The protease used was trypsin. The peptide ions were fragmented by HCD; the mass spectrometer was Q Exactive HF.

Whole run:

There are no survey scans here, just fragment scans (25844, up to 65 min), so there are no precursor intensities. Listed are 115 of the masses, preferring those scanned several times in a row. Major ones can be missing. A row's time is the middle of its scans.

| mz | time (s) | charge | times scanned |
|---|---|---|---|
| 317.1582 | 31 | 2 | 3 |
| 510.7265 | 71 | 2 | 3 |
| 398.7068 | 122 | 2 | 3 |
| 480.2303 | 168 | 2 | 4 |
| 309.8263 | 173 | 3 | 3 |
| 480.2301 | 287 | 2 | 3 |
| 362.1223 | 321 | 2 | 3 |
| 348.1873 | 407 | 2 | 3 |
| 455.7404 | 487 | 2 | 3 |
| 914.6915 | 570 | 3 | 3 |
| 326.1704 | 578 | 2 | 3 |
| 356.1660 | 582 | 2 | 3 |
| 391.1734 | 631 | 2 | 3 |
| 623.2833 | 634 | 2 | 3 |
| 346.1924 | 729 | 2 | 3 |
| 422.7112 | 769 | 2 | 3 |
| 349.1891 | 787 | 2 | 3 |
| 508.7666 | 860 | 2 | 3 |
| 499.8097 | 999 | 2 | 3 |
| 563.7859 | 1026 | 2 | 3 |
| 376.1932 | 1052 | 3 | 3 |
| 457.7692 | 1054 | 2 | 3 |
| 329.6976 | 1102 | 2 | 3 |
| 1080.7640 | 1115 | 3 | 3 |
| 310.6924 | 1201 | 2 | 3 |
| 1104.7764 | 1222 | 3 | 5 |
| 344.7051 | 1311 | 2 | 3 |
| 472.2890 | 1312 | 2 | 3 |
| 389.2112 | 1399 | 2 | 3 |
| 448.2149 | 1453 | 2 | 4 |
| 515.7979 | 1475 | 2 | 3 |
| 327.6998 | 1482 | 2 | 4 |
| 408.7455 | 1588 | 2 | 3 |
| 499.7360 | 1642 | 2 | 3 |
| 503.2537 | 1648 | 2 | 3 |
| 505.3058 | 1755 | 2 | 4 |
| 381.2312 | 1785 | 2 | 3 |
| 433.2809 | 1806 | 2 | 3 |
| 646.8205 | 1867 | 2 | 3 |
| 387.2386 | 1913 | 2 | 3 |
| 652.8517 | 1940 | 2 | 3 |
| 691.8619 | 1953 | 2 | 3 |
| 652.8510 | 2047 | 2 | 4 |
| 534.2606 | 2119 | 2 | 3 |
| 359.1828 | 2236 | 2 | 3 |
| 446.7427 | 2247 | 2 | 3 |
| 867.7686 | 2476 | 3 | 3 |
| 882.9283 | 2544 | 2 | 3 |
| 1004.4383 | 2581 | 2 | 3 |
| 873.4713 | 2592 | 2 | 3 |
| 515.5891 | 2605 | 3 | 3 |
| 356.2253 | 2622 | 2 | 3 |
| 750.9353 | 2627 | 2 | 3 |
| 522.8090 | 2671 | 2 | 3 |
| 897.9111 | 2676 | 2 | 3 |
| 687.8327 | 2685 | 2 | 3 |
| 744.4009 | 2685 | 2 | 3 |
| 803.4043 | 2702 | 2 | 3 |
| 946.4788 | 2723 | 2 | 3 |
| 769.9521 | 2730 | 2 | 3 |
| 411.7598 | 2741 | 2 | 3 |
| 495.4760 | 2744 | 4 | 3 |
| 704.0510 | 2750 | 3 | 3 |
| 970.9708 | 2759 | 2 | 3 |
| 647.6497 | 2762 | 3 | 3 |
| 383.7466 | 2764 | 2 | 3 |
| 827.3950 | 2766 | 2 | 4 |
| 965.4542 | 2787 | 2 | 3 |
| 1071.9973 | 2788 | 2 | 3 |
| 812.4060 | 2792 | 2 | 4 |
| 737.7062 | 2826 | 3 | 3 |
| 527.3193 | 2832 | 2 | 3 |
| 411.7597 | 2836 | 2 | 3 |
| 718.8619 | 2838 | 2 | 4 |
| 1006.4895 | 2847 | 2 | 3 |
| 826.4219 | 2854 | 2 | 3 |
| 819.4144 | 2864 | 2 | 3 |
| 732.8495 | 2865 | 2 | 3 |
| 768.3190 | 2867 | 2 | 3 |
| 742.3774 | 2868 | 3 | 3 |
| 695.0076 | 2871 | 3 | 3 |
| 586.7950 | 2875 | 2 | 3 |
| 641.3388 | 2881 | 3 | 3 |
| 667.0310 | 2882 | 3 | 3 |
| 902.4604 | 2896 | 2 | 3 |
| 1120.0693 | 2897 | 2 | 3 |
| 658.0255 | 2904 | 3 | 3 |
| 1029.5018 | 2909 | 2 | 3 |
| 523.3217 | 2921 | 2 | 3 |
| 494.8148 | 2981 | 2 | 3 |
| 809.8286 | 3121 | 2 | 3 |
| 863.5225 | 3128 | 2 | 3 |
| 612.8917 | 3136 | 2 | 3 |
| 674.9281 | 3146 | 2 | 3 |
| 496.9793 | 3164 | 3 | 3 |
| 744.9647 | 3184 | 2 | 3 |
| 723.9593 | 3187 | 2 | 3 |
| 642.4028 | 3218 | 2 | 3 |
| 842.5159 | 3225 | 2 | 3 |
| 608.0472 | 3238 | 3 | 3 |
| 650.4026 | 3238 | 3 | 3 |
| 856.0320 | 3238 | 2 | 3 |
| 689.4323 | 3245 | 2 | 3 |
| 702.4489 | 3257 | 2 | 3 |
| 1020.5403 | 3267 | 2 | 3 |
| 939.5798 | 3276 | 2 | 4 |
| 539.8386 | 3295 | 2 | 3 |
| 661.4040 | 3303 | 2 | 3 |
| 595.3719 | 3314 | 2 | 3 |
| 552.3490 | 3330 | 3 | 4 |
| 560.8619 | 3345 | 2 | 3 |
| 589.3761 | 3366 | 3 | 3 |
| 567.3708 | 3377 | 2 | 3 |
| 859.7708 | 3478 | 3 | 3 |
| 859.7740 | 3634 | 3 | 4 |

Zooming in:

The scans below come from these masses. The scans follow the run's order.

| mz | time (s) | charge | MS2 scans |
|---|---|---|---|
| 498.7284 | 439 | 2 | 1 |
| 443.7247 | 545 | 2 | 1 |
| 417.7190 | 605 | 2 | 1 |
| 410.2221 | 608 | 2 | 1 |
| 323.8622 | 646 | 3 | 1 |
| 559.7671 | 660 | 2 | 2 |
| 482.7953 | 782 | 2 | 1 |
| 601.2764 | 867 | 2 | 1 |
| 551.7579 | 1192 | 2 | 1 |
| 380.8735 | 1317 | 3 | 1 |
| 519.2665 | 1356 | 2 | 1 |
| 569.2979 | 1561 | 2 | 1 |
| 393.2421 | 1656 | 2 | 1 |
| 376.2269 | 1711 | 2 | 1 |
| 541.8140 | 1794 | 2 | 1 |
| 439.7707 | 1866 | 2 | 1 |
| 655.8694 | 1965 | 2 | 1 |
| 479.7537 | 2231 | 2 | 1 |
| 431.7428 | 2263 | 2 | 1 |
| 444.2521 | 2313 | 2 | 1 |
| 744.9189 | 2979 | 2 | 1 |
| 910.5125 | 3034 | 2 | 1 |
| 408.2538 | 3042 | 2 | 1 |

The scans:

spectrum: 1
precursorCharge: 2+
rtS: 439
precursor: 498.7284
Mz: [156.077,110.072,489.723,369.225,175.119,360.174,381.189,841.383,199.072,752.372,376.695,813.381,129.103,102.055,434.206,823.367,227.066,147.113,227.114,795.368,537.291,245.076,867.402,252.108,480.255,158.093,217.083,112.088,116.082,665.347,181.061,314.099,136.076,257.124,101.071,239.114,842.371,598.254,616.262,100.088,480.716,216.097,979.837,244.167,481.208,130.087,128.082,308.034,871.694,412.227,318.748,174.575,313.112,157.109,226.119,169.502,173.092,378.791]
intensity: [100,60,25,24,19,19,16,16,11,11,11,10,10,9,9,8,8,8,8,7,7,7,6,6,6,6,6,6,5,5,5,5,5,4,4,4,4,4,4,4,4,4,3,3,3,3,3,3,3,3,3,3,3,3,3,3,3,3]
Fragment matches:
* 156.077 = y(1) +H
* 227.114 = y(2) +A
* 381.189 = y(4) +PG
* 537.291 = y(5) +R
* 665.347 = y(6) +Q
* 752.372 = y(7) +S
* 376.695 = y(7)++
* 867.402 = y(8) +D
* 434.206 = y(8)++
* 245.076 = b(2) +ED
* 616.262 = b(5) +SQR
* 841.383 = b(8) +PGA
* 227.066 = b(2)-H2O
* 314.099 = b(3)-H2O
* 598.254 = b(5)-H2O
* 823.367 = b(8)-H2O
* 102.055 = a(1)
* 217.083 = a(2)
* 813.381 = a(8)
* 489.723 = p-H2O++
* 216.097 = int SQ
* 226.119 = int PGA
* 101.071 = Imm-Q
* 110.072 = Imm-H
* 112.088 = Imm-R-NH3
Candidate sequences: {"EDSQRPGAH": "confident, 99%"}

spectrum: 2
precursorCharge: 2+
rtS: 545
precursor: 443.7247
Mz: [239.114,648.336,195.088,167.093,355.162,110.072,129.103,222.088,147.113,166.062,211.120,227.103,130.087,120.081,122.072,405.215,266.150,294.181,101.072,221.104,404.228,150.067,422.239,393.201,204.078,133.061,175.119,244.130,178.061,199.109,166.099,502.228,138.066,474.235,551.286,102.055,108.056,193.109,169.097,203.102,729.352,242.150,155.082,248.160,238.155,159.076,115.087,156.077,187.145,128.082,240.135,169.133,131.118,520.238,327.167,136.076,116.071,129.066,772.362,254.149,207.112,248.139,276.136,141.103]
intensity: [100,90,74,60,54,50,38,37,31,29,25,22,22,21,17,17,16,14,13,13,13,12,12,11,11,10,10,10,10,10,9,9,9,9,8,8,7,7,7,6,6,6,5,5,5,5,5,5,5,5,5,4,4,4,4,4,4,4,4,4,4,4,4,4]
Fragment matches:
* 147.113 = y(1) +K
* 294.181 = y(2) +F
* 422.239 = y(3) +Q
* 551.286 = y(4) +E
* 648.336 = y(5) +P
* 393.201 = y(6)++ +H
* 239.114 = b(2) +TH
* 129.103 = y(1)-H2O
* 130.087 = y(1)-NH3
* 404.228 = y(3)-H2O
* 405.215 = y(3)-NH3
* 221.104 = b(2)-H2O
* 211.120 = a(2)
* 355.162 = int PEQ
* 502.228 = int PEQF
* 101.072 = Imm-Q
* 102.055 = Imm-E
* 110.072 = Imm-H
* 120.081 = Imm-F
Candidate sequences: {"THPEQFK": "confident, 99%"}

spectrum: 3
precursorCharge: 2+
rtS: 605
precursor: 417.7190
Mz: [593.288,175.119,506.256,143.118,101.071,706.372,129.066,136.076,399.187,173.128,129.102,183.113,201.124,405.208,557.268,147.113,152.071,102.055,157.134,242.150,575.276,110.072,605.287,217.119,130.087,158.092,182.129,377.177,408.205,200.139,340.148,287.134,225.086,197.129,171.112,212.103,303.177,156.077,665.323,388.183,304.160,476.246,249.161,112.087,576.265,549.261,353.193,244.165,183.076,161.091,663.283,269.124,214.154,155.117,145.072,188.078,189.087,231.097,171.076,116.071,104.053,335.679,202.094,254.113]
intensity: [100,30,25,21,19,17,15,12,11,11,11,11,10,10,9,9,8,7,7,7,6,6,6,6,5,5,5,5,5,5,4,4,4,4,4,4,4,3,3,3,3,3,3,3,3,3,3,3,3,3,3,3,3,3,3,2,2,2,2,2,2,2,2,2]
Fragment matches:
* 175.119 = y(1) +R
* 304.160 = y(2) +E
* 405.208 = y(3) +T
* 506.256 = y(4) +T
* 593.288 = y(5) +S
* 706.372 = y(6) +I
* 129.066 = b(2) +GA
* 242.150 = b(3) +I
* 158.092 = y(1)-NH3
* 287.134 = y(2)-NH3
* 388.183 = y(3)-NH3
* 575.276 = y(5)-H2O
* 576.265 = y(5)-NH3
* 101.071 = a(2)
* 214.154 = a(3)
* 161.091 = int ST-CO
* 171.076 = int ST-H2O
* 173.128 = int IS-CO
* 183.113 = int IS-H2O
* 189.087 = int ST
* 201.124 = int IS
* 231.097 = int TE
* 102.055 = Imm-E
* 112.087 = Imm-R-NH3
Candidate sequences: {"GAISTTER": "confident, 99%"}

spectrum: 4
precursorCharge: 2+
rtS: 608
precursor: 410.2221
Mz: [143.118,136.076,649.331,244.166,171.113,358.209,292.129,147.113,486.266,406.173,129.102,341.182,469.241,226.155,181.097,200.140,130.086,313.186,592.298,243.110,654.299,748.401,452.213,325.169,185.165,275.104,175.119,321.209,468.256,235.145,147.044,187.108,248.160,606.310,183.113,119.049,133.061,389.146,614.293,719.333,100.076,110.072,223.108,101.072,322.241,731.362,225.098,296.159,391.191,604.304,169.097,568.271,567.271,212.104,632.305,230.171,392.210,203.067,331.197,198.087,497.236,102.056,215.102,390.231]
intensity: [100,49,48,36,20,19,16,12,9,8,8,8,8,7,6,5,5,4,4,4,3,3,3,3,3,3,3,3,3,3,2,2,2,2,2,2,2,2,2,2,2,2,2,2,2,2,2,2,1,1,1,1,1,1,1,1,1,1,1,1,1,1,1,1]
Fragment matches:
* 147.113 = y(1) +K
* 244.166 = y(2) +P
* 358.209 = y(3) +N
* 486.266 = y(4) +Q
* 649.331 = y(5) +Y
* 325.169 = y(5)++
* 748.401 = y(6) +V
* 171.113 = b(2) +AV
* 129.102 = y(1)-H2O
* 130.086 = y(1)-NH3
* 226.155 = y(2)-H2O
* 341.182 = y(3)-NH3
* 468.256 = y(4)-H2O
* 469.241 = y(4)-NH3
* 632.305 = y(5)-NH3
* 143.118 = a(2)
* 212.104 = int NP
* 243.110 = int QN
* 292.129 = int YQ
* 406.173 = int YQN
* 101.072 = Imm-Q
* 136.076 = Imm-Y
Candidate sequences: {"AVYQNPK": "confident, 99%"}

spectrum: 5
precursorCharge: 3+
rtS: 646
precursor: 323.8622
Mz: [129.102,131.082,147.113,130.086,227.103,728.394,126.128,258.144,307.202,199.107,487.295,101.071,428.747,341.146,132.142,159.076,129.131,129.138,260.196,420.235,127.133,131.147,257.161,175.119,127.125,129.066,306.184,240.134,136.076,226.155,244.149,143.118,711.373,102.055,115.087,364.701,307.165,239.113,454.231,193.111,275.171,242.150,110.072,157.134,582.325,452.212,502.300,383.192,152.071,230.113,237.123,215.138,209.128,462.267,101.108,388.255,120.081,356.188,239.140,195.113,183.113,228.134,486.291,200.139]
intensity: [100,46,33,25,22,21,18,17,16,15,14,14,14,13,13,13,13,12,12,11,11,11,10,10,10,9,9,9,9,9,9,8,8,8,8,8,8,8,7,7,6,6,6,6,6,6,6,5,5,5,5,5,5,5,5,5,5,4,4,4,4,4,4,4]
Fragment matches:
* 147.113 = y(1) +K
* 275.171 = y(2) +Q
* 388.255 = y(3) +L
* 502.300 = y(4) +N
* 728.394 = y(6) +PE
* 364.701 = y(6)++
* 428.747 = y(7)++ +K
* 582.325 = b(5)
* 129.102 = y(1)-H2O
* 130.086 = y(1)-NH3
* 257.161 = y(2)-H2O
* 258.144 = y(2)-NH3
* 307.165 = y(5)-H2O++
* 711.373 = y(6)-NH3
* 356.188 = y(6)-NH3++
* 420.235 = y(7)-NH3++
* 341.146 = int PEN
* 454.231 = int PENL
* 101.071 = Imm-Q
* 101.108 = Imm-K
* 102.055 = Imm-E
Candidate sequences: {"IKPENLQK": "confident, 99%"}

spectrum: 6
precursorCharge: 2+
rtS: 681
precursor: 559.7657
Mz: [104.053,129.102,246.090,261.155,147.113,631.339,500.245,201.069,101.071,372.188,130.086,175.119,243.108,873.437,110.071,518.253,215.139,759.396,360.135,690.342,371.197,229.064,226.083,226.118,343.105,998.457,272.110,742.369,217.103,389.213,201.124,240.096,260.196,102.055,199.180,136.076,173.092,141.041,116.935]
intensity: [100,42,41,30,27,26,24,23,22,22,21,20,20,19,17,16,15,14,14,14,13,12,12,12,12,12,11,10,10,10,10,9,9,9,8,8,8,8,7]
Fragment matches:
* 147.113 = y(1) +K
* 261.155 = y(2) +N
* 389.213 = y(3) +Q
* 518.253 = y(4) +E
* 631.339 = y(5) +L
* 759.396 = y(6) +Q
* 873.437 = y(7) +N
* 246.090 = b(2) +MN
* 360.135 = b(3) +N
* 129.102 = y(1)-H2O
* 130.086 = y(1)-NH3
* 372.188 = y(3)-NH3
* 500.245 = y(4)-H2O
* 742.369 = y(6)-NH3
* 371.197 = y(6)-H2O++
* 229.064 = b(2)-NH3
* 343.105 = b(3)-NH3
* 243.108 = int NQ
* 101.071 = Imm-Q
* 102.055 = Imm-E
* 104.053 = Imm-M
Candidate sequences: {"MNNQLEQNK": "confident, 99%"}

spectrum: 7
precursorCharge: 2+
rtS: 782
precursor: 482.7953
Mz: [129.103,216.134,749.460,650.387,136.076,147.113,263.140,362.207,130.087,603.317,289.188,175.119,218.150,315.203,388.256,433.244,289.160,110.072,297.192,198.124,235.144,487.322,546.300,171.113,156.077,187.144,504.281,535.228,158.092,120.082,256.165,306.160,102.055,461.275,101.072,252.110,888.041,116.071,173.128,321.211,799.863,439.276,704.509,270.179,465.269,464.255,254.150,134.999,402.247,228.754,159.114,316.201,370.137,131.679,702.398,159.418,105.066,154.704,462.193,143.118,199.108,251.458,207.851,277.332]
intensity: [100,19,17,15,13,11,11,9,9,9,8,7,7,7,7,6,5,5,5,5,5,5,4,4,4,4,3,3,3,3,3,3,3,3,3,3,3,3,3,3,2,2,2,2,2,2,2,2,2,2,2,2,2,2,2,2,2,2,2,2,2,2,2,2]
Fragment matches:
* 147.113 = y(1) +K
* 218.150 = y(2) +A
* 289.188 = y(3) +A
* 388.256 = y(4) +V
* 487.322 = y(5) +V
* 650.387 = y(6) +Y
* 749.460 = y(7) +V
* 439.276 = y(8)++ +K
* 216.134 = b(2) +SK
* 315.203 = b(3) +V
* 129.103 = y(1)-H2O
* 130.087 = y(1)-NH3
* 198.124 = b(2)-H2O
* 199.108 = b(2)-NH3
* 297.192 = b(3)-H2O
* 270.179 = int VVA
* 362.207 = int VYV
* 433.244 = int YVVA
* 461.275 = int VYVV
* 136.076 = Imm-Y
Candidate sequences: {"SKVYVVAAK": "confident, 99%"}

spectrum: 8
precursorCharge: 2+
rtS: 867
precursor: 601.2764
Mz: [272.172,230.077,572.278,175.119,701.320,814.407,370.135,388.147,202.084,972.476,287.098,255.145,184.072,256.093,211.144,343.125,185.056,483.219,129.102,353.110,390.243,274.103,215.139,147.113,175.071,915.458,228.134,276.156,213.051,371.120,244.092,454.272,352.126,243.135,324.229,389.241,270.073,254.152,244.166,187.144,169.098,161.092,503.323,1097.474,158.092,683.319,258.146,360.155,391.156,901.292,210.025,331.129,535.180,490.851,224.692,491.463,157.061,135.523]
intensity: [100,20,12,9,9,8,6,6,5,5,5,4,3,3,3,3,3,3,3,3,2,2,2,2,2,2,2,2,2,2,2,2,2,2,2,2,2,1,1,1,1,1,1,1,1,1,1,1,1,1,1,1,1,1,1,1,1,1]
Fragment matches:
* 175.119 = y(1) +R
* 272.172 = y(2) +P
* 572.278 = y(6)
* 701.320 = y(7) +E
* 814.407 = y(8) +L
* 915.458 = y(9) +T
* 972.476 = y(10) +G
* 230.077 = b(2) +ND
* 287.098 = b(3) +G
* 388.147 = b(4) +T
* 158.092 = y(1)-NH3
* 255.145 = y(2)-NH3
* 213.051 = b(2)-NH3
* 270.073 = b(3)-NH3
* 370.135 = b(4)-H2O
* 371.120 = b(4)-NH3
* 483.219 = b(5)-H2O
* 202.084 = a(2)
* 360.155 = a(4)
* 187.144 = int TL-CO
* 215.139 = int TL
* 243.135 = int LE
* 244.092 = int EGG
* 256.093 = int DGT-H2O
* 274.103 = int DGT
Candidate sequences: {"NDGTLEGGADPR": "confident, 99%"}

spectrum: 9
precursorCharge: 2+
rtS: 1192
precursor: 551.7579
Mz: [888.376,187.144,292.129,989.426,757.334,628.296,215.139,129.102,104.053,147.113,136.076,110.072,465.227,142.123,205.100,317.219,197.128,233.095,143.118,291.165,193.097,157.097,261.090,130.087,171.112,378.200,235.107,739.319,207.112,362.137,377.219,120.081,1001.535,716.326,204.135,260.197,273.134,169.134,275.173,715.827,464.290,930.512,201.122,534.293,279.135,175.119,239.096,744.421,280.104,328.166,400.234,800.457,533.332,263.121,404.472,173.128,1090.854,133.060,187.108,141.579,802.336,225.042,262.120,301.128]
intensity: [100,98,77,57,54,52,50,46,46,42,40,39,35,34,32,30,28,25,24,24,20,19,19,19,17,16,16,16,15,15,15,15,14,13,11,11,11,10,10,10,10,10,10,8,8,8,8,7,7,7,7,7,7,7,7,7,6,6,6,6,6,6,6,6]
Fragment matches:
* 147.113 = y(1) +K
* 204.135 = y(2) +G
* 291.165 = y(3) +S
* 378.200 = y(4) +S
* 465.227 = y(5) +S
* 628.296 = y(6) +Y
* 757.334 = y(7) +E
* 888.376 = y(8) +M
* 989.426 = y(9) +T
* 215.139 = b(2) +IT
* 129.102 = y(1)-H2O
* 130.087 = y(1)-NH3
* 187.108 = y(2)-NH3
* 739.319 = y(7)-H2O
* 197.128 = b(2)-H2O
* 328.166 = b(3)-H2O
* 187.144 = a(2)
* 205.100 = int TM-CO
* 233.095 = int TM
* 261.090 = int ME
* 362.137 = int TME
* 104.053 = Imm-M
* 136.076 = Imm-Y
Candidate sequences: {"ITMEYSSSGK": "confident, 99%"}

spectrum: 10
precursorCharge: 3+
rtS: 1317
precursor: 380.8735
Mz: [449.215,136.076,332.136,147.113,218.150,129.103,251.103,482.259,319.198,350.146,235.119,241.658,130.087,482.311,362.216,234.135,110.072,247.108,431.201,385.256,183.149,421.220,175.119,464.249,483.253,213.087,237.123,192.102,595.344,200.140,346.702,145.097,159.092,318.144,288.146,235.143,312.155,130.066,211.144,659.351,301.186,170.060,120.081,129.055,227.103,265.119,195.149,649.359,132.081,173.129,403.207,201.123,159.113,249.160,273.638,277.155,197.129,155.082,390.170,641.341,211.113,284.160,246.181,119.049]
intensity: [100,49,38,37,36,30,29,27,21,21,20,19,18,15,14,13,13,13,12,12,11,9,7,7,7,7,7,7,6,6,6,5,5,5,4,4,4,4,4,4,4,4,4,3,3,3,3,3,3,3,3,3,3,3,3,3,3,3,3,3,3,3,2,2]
Fragment matches:
* 147.113 = y(1) +K
* 218.150 = y(2) +A
* 319.198 = y(3) +T
* 482.259 = y(4) +Y
* 595.344 = y(5) +I
* 346.702 = y(6)++ +P
* 235.119 = b(2) +HP
* 350.146 = b(3) +D
* 449.215 = b(4) +V
* 273.638 = b(5)++ +P
* 659.351 = b(6) +I
* 129.103 = y(1)-H2O
* 130.087 = y(1)-NH3
* 200.140 = y(2)-H2O
* 201.123 = y(2)-NH3
* 301.186 = y(3)-H2O
* 464.249 = y(4)-H2O
* 332.136 = b(3)-H2O
* 431.201 = b(4)-H2O
* 641.341 = b(6)-H2O
* 421.220 = a(4)
* 183.149 = int PI-CO
* 197.129 = int VP
* 211.144 = int PI
* 213.087 = int PD
* 237.123 = int YT-CO
* 247.108 = int YT-H2O
* 249.160 = int IY-CO
* 265.119 = int YT
* 277.155 = int IY
* 312.155 = int PDV
* 110.072 = Imm-H
* 136.076 = Imm-Y
Candidate sequences: {"HPDVPIYTAK": "confident, 99%"}

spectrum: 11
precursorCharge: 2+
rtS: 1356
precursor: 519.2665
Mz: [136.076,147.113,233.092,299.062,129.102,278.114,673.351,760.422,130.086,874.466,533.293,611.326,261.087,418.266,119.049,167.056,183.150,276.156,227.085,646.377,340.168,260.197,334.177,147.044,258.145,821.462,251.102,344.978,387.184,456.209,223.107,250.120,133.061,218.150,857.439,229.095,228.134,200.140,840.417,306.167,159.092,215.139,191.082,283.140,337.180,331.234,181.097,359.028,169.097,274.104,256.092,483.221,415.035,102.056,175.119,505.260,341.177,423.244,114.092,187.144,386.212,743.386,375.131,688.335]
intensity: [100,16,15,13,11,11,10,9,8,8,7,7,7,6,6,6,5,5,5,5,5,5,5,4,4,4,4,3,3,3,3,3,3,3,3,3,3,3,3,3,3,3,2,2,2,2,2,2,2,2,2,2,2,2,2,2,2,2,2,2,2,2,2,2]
Fragment matches:
* 147.113 = y(1) +K
* 260.197 = y(2) +I
* 331.234 = y(3) +A
* 418.266 = y(4) +S
* 533.293 = y(5) +D
* 646.377 = y(6) +L
* 760.422 = y(7) +N
* 874.466 = y(8) +N
* 278.114 = b(2) +YN
* 129.102 = y(1)-H2O
* 130.086 = y(1)-NH3
* 258.145 = y(5)-H2O++
* 857.439 = y(8)-NH3
* 261.087 = b(2)-NH3
* 375.131 = b(3)-NH3
* 250.120 = a(2)
* 200.140 = int NL-CO
* 228.134 = int NL
* 229.095 = int NN
* 256.092 = int DSA-H2O
* 274.104 = int DSA
* 136.076 = Imm-Y
Candidate sequences: {"YNNLDSAIK": "confident, 99%"}

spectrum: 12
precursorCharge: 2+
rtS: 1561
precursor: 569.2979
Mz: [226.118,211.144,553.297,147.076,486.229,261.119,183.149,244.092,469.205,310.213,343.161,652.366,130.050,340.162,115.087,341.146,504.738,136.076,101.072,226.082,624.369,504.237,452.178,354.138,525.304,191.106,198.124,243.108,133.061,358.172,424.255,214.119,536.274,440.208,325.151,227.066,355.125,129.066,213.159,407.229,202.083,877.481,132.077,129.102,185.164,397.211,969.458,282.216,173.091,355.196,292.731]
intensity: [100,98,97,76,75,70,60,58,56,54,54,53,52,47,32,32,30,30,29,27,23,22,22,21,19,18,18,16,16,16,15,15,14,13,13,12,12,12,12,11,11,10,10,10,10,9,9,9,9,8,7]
Fragment matches:
* 147.076 = y(1) +Q
* 261.119 = y(2) +N
* 486.229 = y(4) +PQ
* 211.144 = b(2) +PL
* 310.213 = b(3) +V
* 424.255 = b(4) +N
* 553.297 = b(5) +E
* 652.366 = b(6) +V
* 877.481 = b(8) +PQ
* 129.066 = y(1)-H2O
* 130.050 = y(1)-NH3
* 243.108 = y(2)-H2O
* 244.092 = y(2)-NH3
* 469.205 = y(4)-NH3
* 407.229 = b(4)-NH3
* 536.274 = b(5)-NH3
* 183.149 = a(2)
* 282.216 = a(3)
* 525.304 = a(5)
* 624.369 = a(6)
* 185.164 = int LV-CO
* 198.124 = int PQ-CO
* 213.159 = int LV
* 214.119 = int VN
* 226.118 = int PQ
* 325.151 = int VNE-H2O
* 340.162 = int PQN
* 343.161 = int VNE
* 101.072 = Imm-Q
Candidate sequences: {"PLVNEVPQNQ": "confident, 99%"}

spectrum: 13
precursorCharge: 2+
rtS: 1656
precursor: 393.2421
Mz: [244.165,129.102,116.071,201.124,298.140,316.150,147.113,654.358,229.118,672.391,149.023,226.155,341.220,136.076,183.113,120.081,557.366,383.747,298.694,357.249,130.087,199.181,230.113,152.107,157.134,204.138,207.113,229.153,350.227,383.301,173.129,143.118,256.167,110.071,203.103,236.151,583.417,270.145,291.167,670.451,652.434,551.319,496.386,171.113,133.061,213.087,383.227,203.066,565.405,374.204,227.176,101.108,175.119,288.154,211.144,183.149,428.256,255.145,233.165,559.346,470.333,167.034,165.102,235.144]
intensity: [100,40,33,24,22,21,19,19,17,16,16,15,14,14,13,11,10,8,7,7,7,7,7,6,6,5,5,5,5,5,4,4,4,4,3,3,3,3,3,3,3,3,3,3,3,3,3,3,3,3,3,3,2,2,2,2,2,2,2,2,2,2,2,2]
Fragment matches:
* 147.113 = y(1) +K
* 244.165 = y(2) +P
* 357.249 = y(3) +I
* 470.333 = y(4) +I
* 557.366 = y(5) +S
* 672.391 = y(6) +D
* 229.118 = b(2) +ID
* 316.150 = b(3) +S
* 129.102 = y(1)-H2O
* 130.087 = y(1)-NH3
* 226.155 = y(2)-H2O
* 298.140 = b(3)-H2O
* 201.124 = a(2)
* 288.154 = a(3)
* 183.149 = int IP-CO
* 199.181 = int II-CO
* 203.066 = int DS
* 211.144 = int IP
* 227.176 = int II
* 101.108 = Imm-K
Candidate sequences: {"IDSIIPK": "confident, 99%"}

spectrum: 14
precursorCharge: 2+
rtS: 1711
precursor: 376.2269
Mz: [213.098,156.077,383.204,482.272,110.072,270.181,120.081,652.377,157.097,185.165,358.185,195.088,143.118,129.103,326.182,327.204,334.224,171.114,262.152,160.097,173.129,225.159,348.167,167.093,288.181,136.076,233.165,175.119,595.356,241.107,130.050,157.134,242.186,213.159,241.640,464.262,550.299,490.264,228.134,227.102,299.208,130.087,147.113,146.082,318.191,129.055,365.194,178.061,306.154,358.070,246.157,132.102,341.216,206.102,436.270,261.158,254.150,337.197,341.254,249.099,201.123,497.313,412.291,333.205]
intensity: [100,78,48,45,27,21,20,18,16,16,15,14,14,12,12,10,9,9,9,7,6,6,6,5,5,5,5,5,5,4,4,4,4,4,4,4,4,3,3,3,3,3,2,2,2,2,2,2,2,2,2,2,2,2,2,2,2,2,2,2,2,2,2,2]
Fragment matches:
* 156.077 = y(1) +H
* 213.098 = y(2) +G
* 326.182 = y(3) +I
* 383.204 = y(4) +G
* 482.272 = y(5) +V
* 241.640 = y(5)++
* 595.356 = y(6) +I
* 652.377 = y(7) +G
* 157.097 = b(2) +VG
* 270.181 = b(3) +I
* 195.088 = y(2)-H2O
* 365.194 = y(4)-H2O
* 129.103 = a(2)
* 242.186 = a(3)
* 143.118 = int GI-CO
* 171.114 = int GI
* 185.165 = int IV-CO
* 213.159 = int IV
* 228.134 = int GIG
* 327.204 = int GIVG
* 110.072 = Imm-H
Candidate sequences: {"VGIVGIGH": "confident, 99%"}

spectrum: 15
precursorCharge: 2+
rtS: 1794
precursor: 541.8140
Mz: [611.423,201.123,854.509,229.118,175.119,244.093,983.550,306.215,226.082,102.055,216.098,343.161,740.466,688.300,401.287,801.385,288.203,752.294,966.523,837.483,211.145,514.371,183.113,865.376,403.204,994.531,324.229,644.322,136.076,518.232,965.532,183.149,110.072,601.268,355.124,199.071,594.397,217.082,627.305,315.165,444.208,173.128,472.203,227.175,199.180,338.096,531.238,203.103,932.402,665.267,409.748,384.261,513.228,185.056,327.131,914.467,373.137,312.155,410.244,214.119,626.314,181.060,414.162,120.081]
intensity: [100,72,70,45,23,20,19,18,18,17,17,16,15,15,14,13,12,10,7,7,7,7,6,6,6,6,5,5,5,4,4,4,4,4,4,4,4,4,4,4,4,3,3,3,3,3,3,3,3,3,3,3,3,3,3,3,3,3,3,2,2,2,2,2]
Fragment matches:
* 175.119 = y(1) +R
* 288.203 = y(2) +I
* 401.287 = y(3) +I
* 514.371 = y(4) +I
* 611.423 = y(5) +P
* 306.215 = y(5)++
* 740.466 = y(6) +E
* 854.509 = y(7) +N
* 983.550 = y(8) +E
* 229.118 = b(2) +VE
* 343.161 = b(3) +N
* 472.203 = b(4) +E
* 384.261 = y(3)-NH3
* 594.397 = y(5)-NH3
* 837.483 = y(7)-NH3
* 965.532 = y(8)-H2O
* 966.523 = y(8)-NH3
* 201.123 = a(2)
* 315.165 = a(3)
* 444.208 = a(4)
* 183.149 = int PI-CO
* 199.180 = int II-CO
* 211.145 = int PI
* 216.098 = int EN-CO
* 226.082 = int EN-H2O
* 227.175 = int II
* 244.093 = int EN
* 324.229 = int PII
* 355.124 = int ENE-H2O
* 373.137 = int ENE
* 102.055 = Imm-E
Candidate sequences: {"VENEPIIIR": "confident, 99%"}

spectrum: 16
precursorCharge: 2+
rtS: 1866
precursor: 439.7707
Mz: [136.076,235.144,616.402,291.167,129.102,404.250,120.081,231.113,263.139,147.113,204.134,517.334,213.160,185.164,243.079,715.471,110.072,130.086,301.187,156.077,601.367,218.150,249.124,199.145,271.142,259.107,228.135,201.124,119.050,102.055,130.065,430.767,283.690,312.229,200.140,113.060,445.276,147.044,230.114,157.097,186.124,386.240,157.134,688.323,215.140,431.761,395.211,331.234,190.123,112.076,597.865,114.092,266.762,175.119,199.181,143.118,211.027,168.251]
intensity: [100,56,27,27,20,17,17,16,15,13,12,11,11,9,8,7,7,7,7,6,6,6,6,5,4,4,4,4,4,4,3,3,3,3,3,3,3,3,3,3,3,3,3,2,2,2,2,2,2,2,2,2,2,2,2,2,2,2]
Fragment matches:
* 147.113 = y(1) +K
* 204.134 = y(2) +G
* 291.167 = y(3) +S
* 404.250 = y(4) +L
* 517.334 = y(5) +I
* 616.402 = y(6) +V
* 715.471 = y(7) +V
* 263.139 = b(2) +YV
* 129.102 = y(1)-H2O
* 130.086 = y(1)-NH3
* 186.124 = y(2)-H2O
* 386.240 = y(4)-H2O
* 235.144 = a(2)
* 430.767 = p-H2O++
* 185.164 = int VI-CO
* 199.145 = int VV
* 201.124 = int LS
* 213.160 = int VI
* 312.229 = int VVI
* 136.076 = Imm-Y
Candidate sequences: {"YVVILSGK": "confident, 99%"}

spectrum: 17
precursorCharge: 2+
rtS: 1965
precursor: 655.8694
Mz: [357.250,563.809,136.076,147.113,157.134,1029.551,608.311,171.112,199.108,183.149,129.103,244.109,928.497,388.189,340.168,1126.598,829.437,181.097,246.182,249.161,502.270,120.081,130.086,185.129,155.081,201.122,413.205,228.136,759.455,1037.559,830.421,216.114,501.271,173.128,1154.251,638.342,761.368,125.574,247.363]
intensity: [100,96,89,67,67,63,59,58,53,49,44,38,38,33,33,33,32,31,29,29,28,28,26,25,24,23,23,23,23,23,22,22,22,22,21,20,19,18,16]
Fragment matches:
* 147.113 = y(1) +K
* 357.250 = y(3) +PL
* 829.437 = y(8)
* 928.497 = y(9) +V
* 1029.551 = y(10) +T
* 1126.598 = y(11) +P
* 563.809 = y(11)++
* 185.129 = b(2) +AL
* 129.103 = y(1)-H2O
* 130.086 = y(1)-NH3
* 157.134 = a(2)
* 413.205 = int PTVD
Candidate sequences: {"ALPTVDSNGVPLK": "confident, 99%"}

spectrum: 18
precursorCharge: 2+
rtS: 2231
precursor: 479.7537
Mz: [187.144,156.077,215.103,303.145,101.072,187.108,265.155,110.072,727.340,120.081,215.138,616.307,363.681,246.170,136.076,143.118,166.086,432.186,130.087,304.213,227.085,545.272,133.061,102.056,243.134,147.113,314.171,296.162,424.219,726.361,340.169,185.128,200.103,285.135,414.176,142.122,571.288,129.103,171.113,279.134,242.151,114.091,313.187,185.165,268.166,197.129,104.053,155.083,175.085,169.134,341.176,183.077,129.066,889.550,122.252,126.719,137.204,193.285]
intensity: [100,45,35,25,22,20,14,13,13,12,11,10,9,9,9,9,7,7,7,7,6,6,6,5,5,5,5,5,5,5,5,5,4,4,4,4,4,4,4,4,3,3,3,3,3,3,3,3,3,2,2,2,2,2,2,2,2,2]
Fragment matches:
* 156.077 = y(1) +H
* 303.145 = y(2) +F
* 432.186 = y(3) +E
* 545.272 = y(4) +L
* 616.307 = y(5) +A
* 215.138 = b(2) +TL
* 285.135 = y(2)-H2O
* 414.176 = y(3)-H2O
* 726.361 = y(6)-H2O
* 727.340 = y(6)-NH3
* 363.681 = y(6)-H2O++
* 197.129 = b(2)-H2O
* 187.144 = a(2)
* 185.128 = int AL
* 200.103 = int QA
* 242.151 = int LQ
* 243.134 = int LE
* 296.162 = int ALE-H2O
* 313.187 = int LQA
* 314.171 = int ALE
* 101.072 = Imm-Q
* 102.056 = Imm-E
* 110.072 = Imm-H
* 120.081 = Imm-F
Candidate sequences: {"TLQALEFH": "confident, 99%"}

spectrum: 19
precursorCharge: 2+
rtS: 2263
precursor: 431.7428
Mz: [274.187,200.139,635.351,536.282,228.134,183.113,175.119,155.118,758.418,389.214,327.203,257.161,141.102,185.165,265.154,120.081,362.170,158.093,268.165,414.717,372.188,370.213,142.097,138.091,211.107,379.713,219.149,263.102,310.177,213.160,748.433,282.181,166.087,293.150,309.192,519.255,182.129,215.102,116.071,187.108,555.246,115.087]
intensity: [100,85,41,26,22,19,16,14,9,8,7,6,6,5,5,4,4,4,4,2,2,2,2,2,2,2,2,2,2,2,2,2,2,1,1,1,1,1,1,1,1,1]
Fragment matches:
* 175.119 = y(1) +R
* 274.187 = y(2) +V
* 389.214 = y(3) +D
* 536.282 = y(4) +F
* 635.351 = y(5) +V
* 748.433 = y(6) +L
* 228.134 = b(2) +NL
* 327.203 = b(3) +V
* 158.093 = y(1)-NH3
* 257.161 = y(2)-NH3
* 372.188 = y(3)-NH3
* 519.255 = y(4)-NH3
* 211.107 = b(2)-NH3
* 309.192 = b(3)-H2O
* 310.177 = b(3)-NH3
* 200.139 = a(2)
* 185.165 = int LV-CO
* 187.108 = int DV-CO
* 213.160 = int LV
* 215.102 = int DV
* 263.102 = int FD
* 362.170 = int VFD
* 120.081 = Imm-F
Candidate sequences: {"NLVFDVR": "confident, 99%"}

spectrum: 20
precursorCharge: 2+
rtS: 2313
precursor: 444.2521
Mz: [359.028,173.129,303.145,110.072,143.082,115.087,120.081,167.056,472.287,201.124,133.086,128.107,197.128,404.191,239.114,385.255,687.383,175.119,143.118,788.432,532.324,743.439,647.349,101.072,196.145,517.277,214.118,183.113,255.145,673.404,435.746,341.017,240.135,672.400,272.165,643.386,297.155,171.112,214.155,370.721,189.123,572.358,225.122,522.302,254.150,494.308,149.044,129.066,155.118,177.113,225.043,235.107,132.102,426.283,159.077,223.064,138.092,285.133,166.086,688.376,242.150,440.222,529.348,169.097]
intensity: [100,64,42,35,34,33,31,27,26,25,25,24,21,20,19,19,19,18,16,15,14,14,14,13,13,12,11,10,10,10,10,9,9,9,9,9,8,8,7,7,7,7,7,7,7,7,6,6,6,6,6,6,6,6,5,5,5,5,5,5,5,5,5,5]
Fragment matches:
* 166.086 = y(1) +F
* 303.145 = y(2) +H
* 404.191 = y(3) +T
* 517.277 = y(4) +I
* 687.383 = y(6) +GI
* 788.432 = y(7) +T
* 201.124 = b(2) +VT
* 285.133 = y(2)-H2O
* 183.113 = b(2)-H2O
* 240.135 = b(3)-H2O
* 173.129 = a(2)
* 110.072 = Imm-H
* 120.081 = Imm-F
Candidate sequences: {"VTGIITHF": "confident, 99%"}

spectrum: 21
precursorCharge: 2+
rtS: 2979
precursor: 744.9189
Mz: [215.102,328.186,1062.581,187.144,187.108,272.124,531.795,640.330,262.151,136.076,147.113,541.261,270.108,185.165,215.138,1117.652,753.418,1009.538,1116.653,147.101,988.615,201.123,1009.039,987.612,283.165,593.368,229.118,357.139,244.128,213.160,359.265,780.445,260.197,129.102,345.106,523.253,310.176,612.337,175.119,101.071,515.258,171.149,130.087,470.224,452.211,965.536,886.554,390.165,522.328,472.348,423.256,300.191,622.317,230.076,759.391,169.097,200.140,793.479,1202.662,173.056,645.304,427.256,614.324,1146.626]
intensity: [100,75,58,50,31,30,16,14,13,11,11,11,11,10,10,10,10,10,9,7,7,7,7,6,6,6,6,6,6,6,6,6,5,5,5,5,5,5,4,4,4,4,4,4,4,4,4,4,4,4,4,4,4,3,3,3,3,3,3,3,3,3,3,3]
Fragment matches:
* 147.113 = y(1) +K
* 310.176 = y(2) +Y
* 423.256 = y(3) +L
* 522.328 = y(4) +V
* 593.368 = y(5) +A
* 793.479 = y(7) +SI
* 965.536 = y(9) +GD
* 1062.581 = y(10) +P
* 531.795 = y(10)++
* 215.102 = b(2) +DV
* 328.186 = b(3) +L
* 427.256 = b(4) +V
* 129.102 = y(1)-H2O
* 130.087 = y(1)-NH3
* 187.108 = a(2)
* 300.191 = a(3)
* 173.056 = int GD
* 185.165 = int VL-CO
* 201.123 = int SI
* 213.160 = int VL
* 270.108 = int PGD
* 357.139 = int PGDS
* 470.224 = int PGDSI
* 541.261 = int PGDSIA
* 136.076 = Imm-Y
Candidate sequences: {"DVLVPGDSIAVLYK": "confident, 99%"}

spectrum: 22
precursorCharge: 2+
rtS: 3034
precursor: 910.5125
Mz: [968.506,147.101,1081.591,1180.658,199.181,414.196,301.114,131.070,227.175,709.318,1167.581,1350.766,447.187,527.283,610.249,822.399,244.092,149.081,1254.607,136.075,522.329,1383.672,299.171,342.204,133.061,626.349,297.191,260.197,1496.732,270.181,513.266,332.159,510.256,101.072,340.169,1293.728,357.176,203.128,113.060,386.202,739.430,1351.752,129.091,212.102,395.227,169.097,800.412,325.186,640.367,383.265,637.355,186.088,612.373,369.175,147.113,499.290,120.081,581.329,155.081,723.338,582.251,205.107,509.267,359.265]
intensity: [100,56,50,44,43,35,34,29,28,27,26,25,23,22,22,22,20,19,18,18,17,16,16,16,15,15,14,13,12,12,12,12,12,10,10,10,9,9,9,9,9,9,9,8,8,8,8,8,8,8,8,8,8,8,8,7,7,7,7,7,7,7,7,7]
Fragment matches:
* 147.113 = y(1) +K
* 260.197 = y(2) +L
* 359.265 = y(3) +V
* 522.329 = y(4) +Y
* 637.355 = y(5) +D
* 800.412 = y(6) +Y
* 968.506 = y(8) +PA
* 1081.591 = y(9) +L
* 1180.658 = y(10) +V
* 1350.766 = y(12) +GL
* 227.175 = b(2) +IL
* 342.204 = b(3) +D
* 527.283 = b(5) +QG
* 640.367 = b(6) +L
* 739.430 = b(7) +V
* 509.267 = b(5)-H2O
* 510.256 = b(5)-NH3
* 199.181 = a(2)
* 499.290 = a(5)
* 612.373 = a(6)
* 169.097 = int PA
* 186.088 = int QG
* 244.092 = int DQ
* 270.181 = int GLV
* 299.171 = int QGL
* 301.114 = int DQG
* 332.159 = int PAY
* 357.176 = int LDQ
* 383.265 = int GLVL
* 414.196 = int LDQG
* 447.187 = int PAYD
* 610.249 = int PAYDY
* 709.318 = int PAYDYV
* 101.072 = Imm-Q
* 136.075 = Imm-Y
Candidate sequences: {"ILDQGLVLPAYDYVLK": "confident, 99%"}

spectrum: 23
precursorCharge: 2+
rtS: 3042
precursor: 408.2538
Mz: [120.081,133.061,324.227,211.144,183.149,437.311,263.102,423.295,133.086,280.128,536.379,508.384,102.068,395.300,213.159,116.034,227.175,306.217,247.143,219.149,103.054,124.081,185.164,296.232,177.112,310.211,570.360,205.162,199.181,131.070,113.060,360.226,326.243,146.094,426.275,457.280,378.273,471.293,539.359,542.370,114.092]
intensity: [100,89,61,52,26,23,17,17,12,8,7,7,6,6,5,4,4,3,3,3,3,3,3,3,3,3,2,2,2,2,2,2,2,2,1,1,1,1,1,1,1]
Fragment matches:
* 133.061 = y(1) +N
* 280.128 = y(2) +F
* 211.144 = b(2) +LP
* 324.227 = b(3) +I
* 437.311 = b(4) +I
* 536.379 = b(5) +V
* 116.034 = y(1)-NH3
* 263.102 = y(2)-NH3
* 306.217 = b(3)-H2O
* 183.149 = a(2)
* 296.232 = a(3)
* 508.384 = a(5)
* 185.164 = int IV-CO
* 199.181 = int II-CO
* 213.159 = int IV
* 219.149 = int VF-CO
* 227.175 = int II
* 247.143 = int VF
* 326.243 = int IIV
* 360.226 = int IVF
* 423.295 = int PIIV
* 570.360 = int PIIVF
* 120.081 = Imm-F
Candidate sequences: {"LPIIVFN": "fairly confident, 95%"}

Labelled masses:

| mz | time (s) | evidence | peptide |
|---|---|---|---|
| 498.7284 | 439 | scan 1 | EDSQRPGAH |
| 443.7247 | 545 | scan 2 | THPEQFK |
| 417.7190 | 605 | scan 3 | GAISTTER |
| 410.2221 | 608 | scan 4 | AVYQNPK |
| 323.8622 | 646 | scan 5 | IKPENLQK |
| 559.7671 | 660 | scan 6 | MNNQLEQNK |
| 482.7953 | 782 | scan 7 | SKVYVVAAK |
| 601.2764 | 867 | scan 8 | NDGTLEGGADPR |
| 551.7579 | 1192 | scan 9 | ITMEYSSSGK |
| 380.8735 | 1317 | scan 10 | HPDVPIYTAK |
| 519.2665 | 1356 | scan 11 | YNNLDSAIK |
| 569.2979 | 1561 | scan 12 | PLVNEVPQNQ |
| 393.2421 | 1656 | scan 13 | IDSIIPK |
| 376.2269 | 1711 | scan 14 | VGIVGIGH |
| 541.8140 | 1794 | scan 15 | VENEPIIIR |
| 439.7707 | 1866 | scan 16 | YVVILSGK |
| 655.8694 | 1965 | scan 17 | ALPTVDSNGVPLK |
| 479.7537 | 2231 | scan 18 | TLQALEFH |
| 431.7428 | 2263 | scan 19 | NLVFDVR |
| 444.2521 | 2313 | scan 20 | VTGIITHF |
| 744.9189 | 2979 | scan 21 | DVLVPGDSIAVLYK |
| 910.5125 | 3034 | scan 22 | ILDQGLVLPAYDYVLK |
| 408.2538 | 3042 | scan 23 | LPIIVFN |